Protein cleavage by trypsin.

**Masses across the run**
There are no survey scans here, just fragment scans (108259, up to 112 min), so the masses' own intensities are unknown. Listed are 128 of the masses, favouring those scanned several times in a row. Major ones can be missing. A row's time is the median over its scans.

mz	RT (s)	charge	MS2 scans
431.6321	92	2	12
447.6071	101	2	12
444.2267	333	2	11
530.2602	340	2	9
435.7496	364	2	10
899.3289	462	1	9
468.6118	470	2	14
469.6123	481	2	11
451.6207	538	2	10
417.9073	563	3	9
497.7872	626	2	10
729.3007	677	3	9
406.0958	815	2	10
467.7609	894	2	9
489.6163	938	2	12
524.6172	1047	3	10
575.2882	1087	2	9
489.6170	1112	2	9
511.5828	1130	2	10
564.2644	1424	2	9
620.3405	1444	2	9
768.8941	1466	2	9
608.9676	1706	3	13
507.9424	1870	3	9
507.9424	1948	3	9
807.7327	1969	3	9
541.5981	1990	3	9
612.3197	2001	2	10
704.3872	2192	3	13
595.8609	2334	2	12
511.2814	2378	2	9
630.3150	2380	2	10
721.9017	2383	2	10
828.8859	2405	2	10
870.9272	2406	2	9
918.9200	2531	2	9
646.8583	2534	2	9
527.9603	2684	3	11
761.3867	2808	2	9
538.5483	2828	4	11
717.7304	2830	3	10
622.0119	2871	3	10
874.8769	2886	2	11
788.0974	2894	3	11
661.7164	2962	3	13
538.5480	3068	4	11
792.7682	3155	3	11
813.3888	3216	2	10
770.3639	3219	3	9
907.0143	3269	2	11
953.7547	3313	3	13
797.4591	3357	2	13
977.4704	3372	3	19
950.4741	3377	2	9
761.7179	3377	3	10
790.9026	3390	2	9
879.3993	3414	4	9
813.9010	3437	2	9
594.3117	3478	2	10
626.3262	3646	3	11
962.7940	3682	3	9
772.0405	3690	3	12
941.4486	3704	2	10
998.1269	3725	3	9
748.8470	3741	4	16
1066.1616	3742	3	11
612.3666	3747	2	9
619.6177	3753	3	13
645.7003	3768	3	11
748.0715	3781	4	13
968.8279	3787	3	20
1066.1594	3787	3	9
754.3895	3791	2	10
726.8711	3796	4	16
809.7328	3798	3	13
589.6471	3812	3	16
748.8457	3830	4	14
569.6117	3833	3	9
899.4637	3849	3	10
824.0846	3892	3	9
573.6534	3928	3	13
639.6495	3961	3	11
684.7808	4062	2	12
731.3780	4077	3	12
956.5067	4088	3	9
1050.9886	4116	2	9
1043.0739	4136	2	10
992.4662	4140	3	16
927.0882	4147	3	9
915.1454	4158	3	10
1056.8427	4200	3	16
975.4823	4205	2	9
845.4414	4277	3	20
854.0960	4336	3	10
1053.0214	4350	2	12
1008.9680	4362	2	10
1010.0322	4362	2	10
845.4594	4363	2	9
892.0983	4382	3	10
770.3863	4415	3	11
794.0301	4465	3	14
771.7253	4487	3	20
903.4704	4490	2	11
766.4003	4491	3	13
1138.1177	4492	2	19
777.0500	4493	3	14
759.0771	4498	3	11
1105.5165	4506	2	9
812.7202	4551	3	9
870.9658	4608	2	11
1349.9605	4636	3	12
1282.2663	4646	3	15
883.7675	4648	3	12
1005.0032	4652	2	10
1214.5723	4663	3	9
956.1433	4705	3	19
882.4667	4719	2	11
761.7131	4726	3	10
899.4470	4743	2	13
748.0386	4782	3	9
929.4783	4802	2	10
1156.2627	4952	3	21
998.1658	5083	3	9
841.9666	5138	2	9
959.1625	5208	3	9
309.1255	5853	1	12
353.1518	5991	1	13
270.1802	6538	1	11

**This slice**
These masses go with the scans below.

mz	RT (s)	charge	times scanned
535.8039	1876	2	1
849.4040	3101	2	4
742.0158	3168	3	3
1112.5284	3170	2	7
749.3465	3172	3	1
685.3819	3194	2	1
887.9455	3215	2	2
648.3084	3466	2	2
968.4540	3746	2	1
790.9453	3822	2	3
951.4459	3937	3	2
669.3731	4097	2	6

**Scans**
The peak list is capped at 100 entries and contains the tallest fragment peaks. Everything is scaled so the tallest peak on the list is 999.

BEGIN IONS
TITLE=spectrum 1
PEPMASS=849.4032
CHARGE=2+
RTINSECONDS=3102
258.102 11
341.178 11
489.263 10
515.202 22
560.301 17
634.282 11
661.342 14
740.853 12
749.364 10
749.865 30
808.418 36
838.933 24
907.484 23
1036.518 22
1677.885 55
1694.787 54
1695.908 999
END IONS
Fragment ions: nothing assigned
Shortlist: not identified

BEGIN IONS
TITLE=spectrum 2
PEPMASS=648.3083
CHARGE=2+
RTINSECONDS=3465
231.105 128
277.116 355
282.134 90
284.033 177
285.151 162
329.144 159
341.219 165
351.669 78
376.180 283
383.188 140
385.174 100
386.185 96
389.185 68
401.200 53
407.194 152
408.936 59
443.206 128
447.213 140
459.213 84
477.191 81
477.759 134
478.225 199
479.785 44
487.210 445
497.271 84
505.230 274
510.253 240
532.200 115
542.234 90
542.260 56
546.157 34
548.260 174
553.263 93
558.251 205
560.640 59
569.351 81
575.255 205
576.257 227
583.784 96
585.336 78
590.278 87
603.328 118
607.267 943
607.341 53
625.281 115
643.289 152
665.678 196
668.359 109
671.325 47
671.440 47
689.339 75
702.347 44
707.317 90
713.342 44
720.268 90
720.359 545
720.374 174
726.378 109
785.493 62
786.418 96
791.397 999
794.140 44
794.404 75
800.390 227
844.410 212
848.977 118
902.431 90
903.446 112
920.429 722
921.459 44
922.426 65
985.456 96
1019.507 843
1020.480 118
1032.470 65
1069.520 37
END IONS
Fragment ions: [(277.116, "b2"), (351.669, "y6-H2O++"), (376.180, "b3"), (389.185, "y3-H2O"), (407.194, "y3"), (443.206, "int EALE"), (478.225, "y4"), (487.210, "b4-H2O"), (505.230, "b4"), (510.253, "y9++"), (558.251, "b5-H2O"), (576.257, "b5"), (583.784, "y10++"), (607.267, "y5"), (671.325, "b6-H2O"), (689.339, "b6"), (702.347, "y6-H2O"), (720.359, "y6"), (791.397, "y7"), (800.390, "b7-H2O"), (902.431, "y8-H2O"), (920.429, "y8"), (1019.507, "y9")]
Shortlist:
1) EFVEALEAEMK - 99%

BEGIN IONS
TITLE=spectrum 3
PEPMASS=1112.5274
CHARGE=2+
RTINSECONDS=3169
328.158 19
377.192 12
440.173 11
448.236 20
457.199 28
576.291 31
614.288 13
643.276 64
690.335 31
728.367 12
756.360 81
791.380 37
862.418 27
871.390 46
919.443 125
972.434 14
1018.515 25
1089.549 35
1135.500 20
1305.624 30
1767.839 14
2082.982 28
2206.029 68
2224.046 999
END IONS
Fragment ions: [(328.158, "b4"), (377.192, "y3"), (440.173, "b5-NH3"), (448.236, "y4"), (457.199, "b5"), (576.291, "y6"), (643.276, "b6"), (690.335, "y7"), (728.367, "a7"), (756.360, "b7"), (791.380, "y8"), (862.418, "y9"), (871.390, "b8"), (919.443, "y10"), (972.434, "b9"), (1018.515, "y11"), (1089.549, "y12"), (1135.500, "b10"), (1305.624, "b12"), (1767.839, "y17")]
Shortlist:
1) AAGQEWLDTYAVGATNGAATEK - 99%

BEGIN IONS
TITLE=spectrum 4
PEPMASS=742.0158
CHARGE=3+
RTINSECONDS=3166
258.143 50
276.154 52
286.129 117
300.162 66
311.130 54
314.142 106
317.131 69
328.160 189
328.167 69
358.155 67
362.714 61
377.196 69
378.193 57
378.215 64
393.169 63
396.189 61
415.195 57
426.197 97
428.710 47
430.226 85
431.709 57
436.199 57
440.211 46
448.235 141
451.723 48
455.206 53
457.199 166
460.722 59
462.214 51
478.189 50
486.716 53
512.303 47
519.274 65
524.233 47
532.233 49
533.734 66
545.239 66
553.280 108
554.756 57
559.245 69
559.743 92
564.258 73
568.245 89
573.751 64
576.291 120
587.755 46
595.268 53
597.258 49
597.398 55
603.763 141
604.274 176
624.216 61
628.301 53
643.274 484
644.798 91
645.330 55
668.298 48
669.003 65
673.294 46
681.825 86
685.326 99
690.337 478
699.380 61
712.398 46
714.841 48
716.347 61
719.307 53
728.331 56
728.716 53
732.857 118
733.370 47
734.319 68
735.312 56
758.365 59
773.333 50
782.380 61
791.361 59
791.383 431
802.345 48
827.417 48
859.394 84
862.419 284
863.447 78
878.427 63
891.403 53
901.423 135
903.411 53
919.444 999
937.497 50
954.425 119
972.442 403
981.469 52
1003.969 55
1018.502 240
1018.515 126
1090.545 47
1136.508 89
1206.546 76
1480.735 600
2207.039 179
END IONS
The same neutral mass as scan 3, in a different charge state and at about the same time. Shared peaks include that scan's y3, y4, y6, y7, y8, y9, y10 and y11.
Fragment ions: [(258.143, "y2-H2O"), (276.154, "y2"), (300.162, "a4"), (311.130, "b4-NH3"), (314.142, "int NGAA"), (328.160, "b4"), (377.196, "y3"), (396.189, "y8++"), (415.195, "int WLD"), (430.226, "y4-H2O"), (431.709, "y9++"), (448.235, "y4"), (457.199, "b5"), (519.274, "y5"), (576.291, "y6"), (643.274, "b6"), (690.337, "y7"), (782.380, "y16-H2O++"), (791.383, "y8"), (862.419, "y9"), (901.423, "y10-H2O"), (919.444, "y10"), (954.425, "b9-H2O"), (972.442, "b9"), (1003.969, "y19-H2O++"), (1018.515, "y11"), (1206.546, "b11")]
Shortlist:
1) AAGQEWLDTYAVGATNGAATEK - 99%

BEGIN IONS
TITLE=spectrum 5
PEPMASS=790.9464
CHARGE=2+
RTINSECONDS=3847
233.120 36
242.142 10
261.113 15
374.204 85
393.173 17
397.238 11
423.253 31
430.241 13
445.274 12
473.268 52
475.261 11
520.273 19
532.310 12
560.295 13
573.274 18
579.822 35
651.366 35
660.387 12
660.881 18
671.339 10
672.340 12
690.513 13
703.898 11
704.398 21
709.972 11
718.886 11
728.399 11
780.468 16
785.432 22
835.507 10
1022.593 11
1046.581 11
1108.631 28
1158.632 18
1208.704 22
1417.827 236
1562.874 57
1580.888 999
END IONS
Fragment ions: [(374.204, "b3"), (423.253, "y3"), (445.274, "a4"), (473.268, "b4"), (520.273, "int KDIY"), (532.310, "a5"), (560.295, "b5"), (579.822, "b10++"), (651.366, "y5"), (660.881, "y11++"), (671.339, "b6-H2O"), (1108.631, "y9"), (1158.632, "b10"), (1417.827, "y12"), (1580.888, "precursor")]
Shortlist:
1) YPLVSELKDIYLK - 99%

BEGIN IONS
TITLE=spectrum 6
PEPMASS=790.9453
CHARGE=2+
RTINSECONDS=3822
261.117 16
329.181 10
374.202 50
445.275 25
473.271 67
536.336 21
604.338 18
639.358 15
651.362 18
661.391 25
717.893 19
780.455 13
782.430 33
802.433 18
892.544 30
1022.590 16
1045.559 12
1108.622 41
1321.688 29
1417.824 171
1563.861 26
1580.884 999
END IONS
The same precursor as scan 5 and at about the same time. The peaks in common include that scan's b3, b4, y5, y9 and y12.
Fragment ions: [(261.117, "b2"), (374.202, "b3"), (445.275, "a4"), (473.271, "b4"), (536.336, "y4"), (604.338, "y10++"), (651.362, "y5"), (717.893, "b12++"), (782.430, "precursor-NH3++"), (802.433, "b7"), (892.544, "y7"), (1045.559, "b9"), (1108.622, "y9"), (1321.688, "b11"), (1417.824, "y12"), (1580.884, "precursor")]
Shortlist:
1) YPLVSELKDIYLK - 99%

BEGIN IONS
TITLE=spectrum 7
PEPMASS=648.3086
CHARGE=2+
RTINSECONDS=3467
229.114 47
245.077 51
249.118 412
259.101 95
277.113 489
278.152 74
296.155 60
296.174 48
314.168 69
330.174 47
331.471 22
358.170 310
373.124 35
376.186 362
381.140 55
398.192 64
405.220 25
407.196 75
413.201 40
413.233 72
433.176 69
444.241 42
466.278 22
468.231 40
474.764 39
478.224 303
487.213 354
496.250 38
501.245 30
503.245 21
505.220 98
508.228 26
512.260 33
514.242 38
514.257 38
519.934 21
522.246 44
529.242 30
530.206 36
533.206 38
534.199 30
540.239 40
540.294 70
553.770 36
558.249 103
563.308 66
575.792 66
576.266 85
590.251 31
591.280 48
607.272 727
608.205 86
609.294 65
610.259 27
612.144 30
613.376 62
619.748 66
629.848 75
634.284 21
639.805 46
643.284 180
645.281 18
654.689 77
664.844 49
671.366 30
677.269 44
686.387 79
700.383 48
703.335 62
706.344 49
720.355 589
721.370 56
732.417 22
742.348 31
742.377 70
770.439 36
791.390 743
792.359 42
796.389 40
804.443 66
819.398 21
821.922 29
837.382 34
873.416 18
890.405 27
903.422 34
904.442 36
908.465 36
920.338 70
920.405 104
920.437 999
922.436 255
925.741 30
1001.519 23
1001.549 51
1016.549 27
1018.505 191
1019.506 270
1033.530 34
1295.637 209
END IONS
Same precursor as scan 2 and at about the same time. Shared peaks include that scan's b5, y3, y4, y5, y6, y7, y8 and y9.
Fragment ions: [(249.118, "a2"), (259.101, "b2-H2O"), (277.113, "b2"), (278.152, "y2"), (314.168, "int EAL"), (358.170, "b3-H2O"), (376.186, "b3"), (407.196, "y3"), (478.224, "y4"), (487.213, "b4-H2O"), (501.245, "y9-H2O++"), (505.220, "b4"), (558.249, "b5-H2O"), (576.266, "b5"), (590.251, "y5-NH3"), (607.272, "y5"), (639.805, "precursor-NH3++"), (703.335, "y6-NH3"), (720.355, "y6"), (791.390, "y7"), (903.422, "y8-NH3"), (920.437, "y8"), (1019.506, "y9")]
Shortlist:
1) EFVEALEAEMK - 99%

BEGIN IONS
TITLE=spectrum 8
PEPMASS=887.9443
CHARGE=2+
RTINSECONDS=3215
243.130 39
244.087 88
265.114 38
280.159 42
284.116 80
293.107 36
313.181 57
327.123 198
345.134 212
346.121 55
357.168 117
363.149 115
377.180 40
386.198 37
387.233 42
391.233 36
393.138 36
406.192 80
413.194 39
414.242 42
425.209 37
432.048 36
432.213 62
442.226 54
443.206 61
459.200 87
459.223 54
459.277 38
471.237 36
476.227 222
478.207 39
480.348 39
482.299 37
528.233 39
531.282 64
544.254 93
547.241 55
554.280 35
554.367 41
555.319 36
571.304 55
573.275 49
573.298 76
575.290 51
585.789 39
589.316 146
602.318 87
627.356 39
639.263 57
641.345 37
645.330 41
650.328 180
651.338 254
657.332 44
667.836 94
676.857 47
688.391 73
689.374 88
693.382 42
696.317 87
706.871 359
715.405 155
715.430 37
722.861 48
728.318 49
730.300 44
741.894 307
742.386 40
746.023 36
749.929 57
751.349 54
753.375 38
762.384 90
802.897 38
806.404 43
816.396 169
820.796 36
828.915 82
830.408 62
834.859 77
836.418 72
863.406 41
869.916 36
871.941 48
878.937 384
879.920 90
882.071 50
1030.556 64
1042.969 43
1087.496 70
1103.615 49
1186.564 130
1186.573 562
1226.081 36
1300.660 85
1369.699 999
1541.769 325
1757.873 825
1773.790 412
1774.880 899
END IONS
Fragment ions: [(313.181, "b4"), (345.134, "y3-H2O"), (346.121, "y3-NH3"), (363.149, "y3"), (442.226, "b5"), (459.200, "y4-NH3"), (476.227, "y4"), (544.254, "b11++"), (571.304, "y5-H2O"), (573.275, "b6"), (589.316, "y5"), (650.328, "b13++"), (688.391, "y6"), (706.871, "b14++"), (722.861, "y13-H2O++"), (762.384, "b15-H2O++"), (816.396, "b8"), (878.937, "precursor-H2O++"), (1087.496, "b11"), (1186.573, "b12"), (1541.769, "b15"), (1774.880, "precursor")]
Shortlist:
1) AAVAEMKDGDVVLLENT - 99%

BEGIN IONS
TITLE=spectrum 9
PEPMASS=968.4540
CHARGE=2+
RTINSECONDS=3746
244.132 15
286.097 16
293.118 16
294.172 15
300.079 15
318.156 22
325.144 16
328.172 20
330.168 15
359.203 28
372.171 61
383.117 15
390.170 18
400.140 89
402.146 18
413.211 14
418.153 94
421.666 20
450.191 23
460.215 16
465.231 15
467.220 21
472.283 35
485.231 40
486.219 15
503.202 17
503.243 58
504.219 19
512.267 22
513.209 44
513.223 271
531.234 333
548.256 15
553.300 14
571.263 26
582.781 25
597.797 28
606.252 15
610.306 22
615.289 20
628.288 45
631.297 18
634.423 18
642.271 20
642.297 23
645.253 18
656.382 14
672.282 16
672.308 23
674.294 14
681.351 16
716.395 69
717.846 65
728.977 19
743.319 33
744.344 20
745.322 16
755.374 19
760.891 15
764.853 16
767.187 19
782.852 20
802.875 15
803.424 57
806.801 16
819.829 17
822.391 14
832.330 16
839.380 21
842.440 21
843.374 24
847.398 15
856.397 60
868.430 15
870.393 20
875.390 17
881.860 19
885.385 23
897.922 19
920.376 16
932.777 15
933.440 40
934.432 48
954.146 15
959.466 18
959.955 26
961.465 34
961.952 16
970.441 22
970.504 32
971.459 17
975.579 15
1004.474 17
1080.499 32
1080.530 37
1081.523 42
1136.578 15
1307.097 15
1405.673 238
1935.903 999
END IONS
Fragment ions: [(300.079, "b3-NH3"), (400.140, "b4-H2O"), (418.153, "b4"), (467.220, "y9++"), (503.243, "a5"), (513.223, "b5-H2O"), (531.234, "b5"), (628.288, "b6"), (716.395, "y7"), (743.319, "b7"), (839.380, "b8-NH3"), (856.397, "b8"), (933.440, "y9"), (959.466, "precursor-H2O++"), (959.955, "precursor-NH3++"), (1080.499, "y10"), (1405.673, "y13"), (1935.903, "precursor")]
Shortlist:
1) NSDTLPDIFGC(+57.02)PNGTLSK - 85%

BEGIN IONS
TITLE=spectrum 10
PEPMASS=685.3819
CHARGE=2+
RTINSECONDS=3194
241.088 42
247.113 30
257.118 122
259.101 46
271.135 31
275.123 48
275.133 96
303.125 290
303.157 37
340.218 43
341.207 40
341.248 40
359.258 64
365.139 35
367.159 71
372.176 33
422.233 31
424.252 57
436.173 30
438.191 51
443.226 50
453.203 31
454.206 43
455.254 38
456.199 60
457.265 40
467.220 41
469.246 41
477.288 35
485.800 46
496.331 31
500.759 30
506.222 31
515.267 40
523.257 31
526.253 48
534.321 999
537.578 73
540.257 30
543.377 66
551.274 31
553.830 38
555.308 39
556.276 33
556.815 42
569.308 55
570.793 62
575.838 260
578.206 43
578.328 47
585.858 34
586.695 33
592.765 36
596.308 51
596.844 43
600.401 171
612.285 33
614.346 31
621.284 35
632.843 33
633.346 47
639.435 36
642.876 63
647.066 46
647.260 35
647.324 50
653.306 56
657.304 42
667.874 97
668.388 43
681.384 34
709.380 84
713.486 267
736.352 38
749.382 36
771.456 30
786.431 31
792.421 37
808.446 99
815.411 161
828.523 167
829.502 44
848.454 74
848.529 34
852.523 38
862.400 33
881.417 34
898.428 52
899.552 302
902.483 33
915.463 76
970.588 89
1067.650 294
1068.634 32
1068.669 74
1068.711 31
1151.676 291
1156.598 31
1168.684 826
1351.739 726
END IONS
Fragment ions: [(275.133, "a3"), (303.125, "b3"), (359.258, "y3"), (453.203, "b5-H2O"), (477.288, "y10-NH3++"), (485.800, "y10++"), (534.321, "y11++"), (543.377, "y5"), (575.838, "y12-H2O++"), (600.401, "y6"), (633.346, "y13-NH3++"), (713.486, "y7"), (828.523, "y8"), (881.417, "b10-NH3"), (898.428, "b10"), (899.552, "y9"), (970.588, "y10"), (1067.650, "y11"), (1151.676, "y12-NH3"), (1168.684, "y12")]
Shortlist:
1) SNTPAADLGAIVIK - 99%

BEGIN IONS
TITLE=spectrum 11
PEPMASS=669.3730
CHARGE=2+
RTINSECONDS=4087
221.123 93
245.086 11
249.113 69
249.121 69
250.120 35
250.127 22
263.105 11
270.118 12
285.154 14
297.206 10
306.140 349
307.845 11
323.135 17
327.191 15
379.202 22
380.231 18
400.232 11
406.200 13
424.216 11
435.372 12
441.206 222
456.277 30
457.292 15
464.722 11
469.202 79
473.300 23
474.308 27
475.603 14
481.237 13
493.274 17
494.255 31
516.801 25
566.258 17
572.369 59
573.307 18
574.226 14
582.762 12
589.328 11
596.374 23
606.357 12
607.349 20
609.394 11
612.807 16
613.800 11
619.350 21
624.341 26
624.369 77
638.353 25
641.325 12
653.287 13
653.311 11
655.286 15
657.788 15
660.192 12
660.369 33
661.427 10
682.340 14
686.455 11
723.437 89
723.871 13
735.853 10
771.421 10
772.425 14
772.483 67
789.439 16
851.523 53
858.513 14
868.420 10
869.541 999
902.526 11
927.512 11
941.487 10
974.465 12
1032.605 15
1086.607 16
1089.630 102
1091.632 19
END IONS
Fragment ions: [(221.123, "a2"), (249.121, "b2"), (306.140, "b3"), (441.206, "a4"), (456.277, "y4-NH3"), (469.202, "b4"), (473.300, "y4"), (516.801, "y9++"), (566.258, "b5"), (572.369, "y5"), (624.369, "int PSIVNL"), (653.287, "b6"), (660.369, "precursor-H2O++"), (772.483, "y7"), (851.523, "y8-H2O"), (869.541, "y8"), (1032.605, "y9"), (1089.630, "y10")]
Shortlist:
1) TFGYPSIVNLVK - 99%

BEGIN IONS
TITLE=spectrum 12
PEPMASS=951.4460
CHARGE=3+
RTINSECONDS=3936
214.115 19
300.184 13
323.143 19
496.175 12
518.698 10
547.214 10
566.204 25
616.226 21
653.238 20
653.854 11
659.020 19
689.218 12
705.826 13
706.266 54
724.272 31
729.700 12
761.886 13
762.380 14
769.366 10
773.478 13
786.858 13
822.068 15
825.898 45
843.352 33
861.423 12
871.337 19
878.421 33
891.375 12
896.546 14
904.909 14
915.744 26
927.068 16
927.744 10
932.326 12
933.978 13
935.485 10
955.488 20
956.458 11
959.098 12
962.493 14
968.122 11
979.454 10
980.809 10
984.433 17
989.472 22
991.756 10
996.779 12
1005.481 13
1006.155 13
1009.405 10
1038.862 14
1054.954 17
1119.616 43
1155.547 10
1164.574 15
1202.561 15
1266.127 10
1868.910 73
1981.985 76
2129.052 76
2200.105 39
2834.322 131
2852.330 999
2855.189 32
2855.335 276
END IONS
Fragment ions: [(566.204, "b5"), (653.238, "b6"), (706.266, "b7-H2O"), (724.272, "b7"), (825.898, "y15++"), (843.352, "a8"), (861.423, "y16++"), (871.337, "b8"), (984.433, "b9"), (1119.616, "y10"), (1868.910, "y17"), (1981.985, "y18"), (2129.052, "y19"), (2200.105, "y20"), (2852.330, "precursor")]
Shortlist:
1) GYTDESAFIFAETDGEPHNTITPIAR - 90%

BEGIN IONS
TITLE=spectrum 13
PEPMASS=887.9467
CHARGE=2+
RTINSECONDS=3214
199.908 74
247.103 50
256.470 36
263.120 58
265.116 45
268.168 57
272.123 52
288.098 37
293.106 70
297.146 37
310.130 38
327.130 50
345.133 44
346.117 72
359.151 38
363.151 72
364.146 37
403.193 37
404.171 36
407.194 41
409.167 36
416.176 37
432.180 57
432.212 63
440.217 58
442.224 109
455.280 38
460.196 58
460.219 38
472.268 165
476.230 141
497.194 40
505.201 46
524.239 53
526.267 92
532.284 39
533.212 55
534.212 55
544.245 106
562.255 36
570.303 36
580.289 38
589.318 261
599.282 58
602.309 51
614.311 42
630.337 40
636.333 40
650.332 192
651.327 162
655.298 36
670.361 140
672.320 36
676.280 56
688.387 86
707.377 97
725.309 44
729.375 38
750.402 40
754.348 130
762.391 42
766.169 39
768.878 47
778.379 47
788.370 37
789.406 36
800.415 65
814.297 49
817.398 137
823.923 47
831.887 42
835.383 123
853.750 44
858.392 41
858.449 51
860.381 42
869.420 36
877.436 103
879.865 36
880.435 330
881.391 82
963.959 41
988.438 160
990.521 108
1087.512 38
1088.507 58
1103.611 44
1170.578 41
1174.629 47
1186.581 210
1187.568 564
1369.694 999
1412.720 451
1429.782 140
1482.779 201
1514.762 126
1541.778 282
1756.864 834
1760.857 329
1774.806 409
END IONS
The same precursor as scan 8 and at about the same time. Recurring here: scan 8's b11, b12, b13++, b15, y3, y4, y5 and y6.
Fragment ions: [(363.151, "y3"), (442.224, "b5"), (476.230, "y4"), (589.318, "y5"), (650.332, "b13++"), (688.387, "y6"), (762.391, "b15-H2O++"), (988.438, "b10"), (1087.512, "b11"), (1186.581, "b12"), (1412.720, "b14"), (1541.778, "b15")]
Shortlist:
1) AAVAEMKDGDVVLLENT - 60%

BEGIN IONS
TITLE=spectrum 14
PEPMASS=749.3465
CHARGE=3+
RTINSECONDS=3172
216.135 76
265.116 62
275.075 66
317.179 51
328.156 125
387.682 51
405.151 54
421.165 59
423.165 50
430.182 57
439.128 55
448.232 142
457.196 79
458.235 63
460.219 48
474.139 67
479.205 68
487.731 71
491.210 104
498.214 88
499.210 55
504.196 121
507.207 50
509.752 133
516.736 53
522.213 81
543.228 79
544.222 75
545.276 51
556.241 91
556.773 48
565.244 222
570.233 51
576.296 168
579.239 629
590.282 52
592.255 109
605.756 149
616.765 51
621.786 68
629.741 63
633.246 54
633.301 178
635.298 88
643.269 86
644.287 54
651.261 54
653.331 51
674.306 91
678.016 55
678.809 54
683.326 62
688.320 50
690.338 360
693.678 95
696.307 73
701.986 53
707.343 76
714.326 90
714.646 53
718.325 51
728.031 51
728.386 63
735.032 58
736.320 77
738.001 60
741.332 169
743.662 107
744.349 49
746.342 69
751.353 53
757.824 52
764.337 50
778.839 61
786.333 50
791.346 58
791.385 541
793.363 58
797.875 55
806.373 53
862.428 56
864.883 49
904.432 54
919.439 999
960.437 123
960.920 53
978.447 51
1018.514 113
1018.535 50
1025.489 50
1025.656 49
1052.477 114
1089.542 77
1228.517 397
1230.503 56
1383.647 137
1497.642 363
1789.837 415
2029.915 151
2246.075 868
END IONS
Fragment ions: nothing assigned
Shortlist: not identified

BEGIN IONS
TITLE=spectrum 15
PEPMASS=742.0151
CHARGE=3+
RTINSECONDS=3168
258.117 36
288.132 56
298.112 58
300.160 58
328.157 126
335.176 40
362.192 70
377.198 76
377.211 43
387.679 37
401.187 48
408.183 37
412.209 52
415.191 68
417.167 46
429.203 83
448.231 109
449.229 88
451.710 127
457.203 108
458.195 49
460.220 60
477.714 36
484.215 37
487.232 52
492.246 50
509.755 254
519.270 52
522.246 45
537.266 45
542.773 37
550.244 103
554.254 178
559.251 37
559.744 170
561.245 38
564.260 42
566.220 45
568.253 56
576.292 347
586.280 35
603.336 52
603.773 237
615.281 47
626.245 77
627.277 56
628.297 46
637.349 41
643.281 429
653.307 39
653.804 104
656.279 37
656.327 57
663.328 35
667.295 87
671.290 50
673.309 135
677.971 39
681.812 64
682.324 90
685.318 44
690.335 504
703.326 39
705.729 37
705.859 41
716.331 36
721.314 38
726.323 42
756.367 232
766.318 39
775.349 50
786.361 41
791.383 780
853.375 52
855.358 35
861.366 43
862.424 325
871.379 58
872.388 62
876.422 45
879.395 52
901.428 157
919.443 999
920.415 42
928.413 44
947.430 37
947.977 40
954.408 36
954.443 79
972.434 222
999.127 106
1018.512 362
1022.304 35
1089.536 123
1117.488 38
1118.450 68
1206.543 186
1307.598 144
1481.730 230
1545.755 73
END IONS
Same precursor as scan 4 and at about the same time. Recurring here: scan 4's y4, y5, y6, y7, y8, y9, y10 and y11.
Fragment ions: [(328.157, "b4"), (377.198, "y3"), (387.679, "y8-NH3++"), (415.191, "int WLD"), (429.203, "a5"), (448.231, "y4"), (451.710, "y10-NH3++"), (457.203, "b5"), (460.220, "y10++"), (509.755, "y11++"), (519.270, "y5"), (576.292, "y6"), (615.281, "a6"), (626.245, "b6-NH3"), (643.281, "b6"), (673.309, "y7-NH3"), (690.335, "y7"), (726.323, "y15-NH3++"), (756.367, "b7"), (791.383, "y8"), (853.375, "b8-H2O"), (862.424, "y9"), (871.379, "b8"), (872.388, "b8 13C"), (901.428, "y10-H2O"), (919.443, "y10"), (954.443, "b9-H2O"), (972.434, "b9"), (1018.512, "y11"), (1089.536, "y12"), (1117.488, "b10-H2O"), (1118.450, "b10-NH3"), (1206.543, "b11")]
Shortlist:
1) AAGQEWLDTYAVGATNGAATEK - 99%

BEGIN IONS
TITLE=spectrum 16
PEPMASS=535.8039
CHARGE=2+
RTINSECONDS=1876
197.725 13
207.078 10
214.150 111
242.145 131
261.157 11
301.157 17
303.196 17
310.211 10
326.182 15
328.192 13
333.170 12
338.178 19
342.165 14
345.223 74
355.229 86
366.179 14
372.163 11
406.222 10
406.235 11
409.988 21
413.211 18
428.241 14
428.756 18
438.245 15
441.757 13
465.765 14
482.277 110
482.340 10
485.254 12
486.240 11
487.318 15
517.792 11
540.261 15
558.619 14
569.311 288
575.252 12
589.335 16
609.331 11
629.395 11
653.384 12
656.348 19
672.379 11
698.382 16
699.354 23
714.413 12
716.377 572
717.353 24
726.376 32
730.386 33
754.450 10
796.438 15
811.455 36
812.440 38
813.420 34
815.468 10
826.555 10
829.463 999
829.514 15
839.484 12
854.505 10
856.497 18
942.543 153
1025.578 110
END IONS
Fragment ions: [(214.150, "a2"), (242.145, "b2"), (261.157, "int LF"), (328.192, "y3-NH3"), (338.178, "int SHL"), (345.223, "y3"), (355.229, "b3"), (372.163, "int FSH"), (406.235, "y7-H2O++"), (482.277, "y4"), (569.311, "y5"), (589.335, "b5"), (698.382, "y6-H2O"), (699.354, "y6-NH3"), (716.377, "y6"), (726.376, "b6"), (811.455, "y7-H2O"), (812.440, "y7-NH3"), (829.463, "y7"), (839.484, "b7"), (942.543, "y8")]
Shortlist:
1) (+57.02)-AILFSHLGR - 80%

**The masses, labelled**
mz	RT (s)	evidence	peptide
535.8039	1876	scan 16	(+57.02)-AILFSHLGR (uncertain)
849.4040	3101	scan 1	unknown
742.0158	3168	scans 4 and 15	AAGQEWLDTYAVGATNGAATEK
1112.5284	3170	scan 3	AAGQEWLDTYAVGATNGAATEK
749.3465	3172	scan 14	unknown
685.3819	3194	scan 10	SNTPAADLGAIVIK
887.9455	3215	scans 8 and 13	AAVAEMKDGDVVLLENT
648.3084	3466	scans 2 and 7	EFVEALEAEMK
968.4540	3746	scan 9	NSDTLPDIFGC(+57.02)PNGTLSK
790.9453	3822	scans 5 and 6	YPLVSELKDIYLK
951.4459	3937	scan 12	GYTDESAFIFAETDGEPHNTITPIAR
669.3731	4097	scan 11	TFGYPSIVNLVK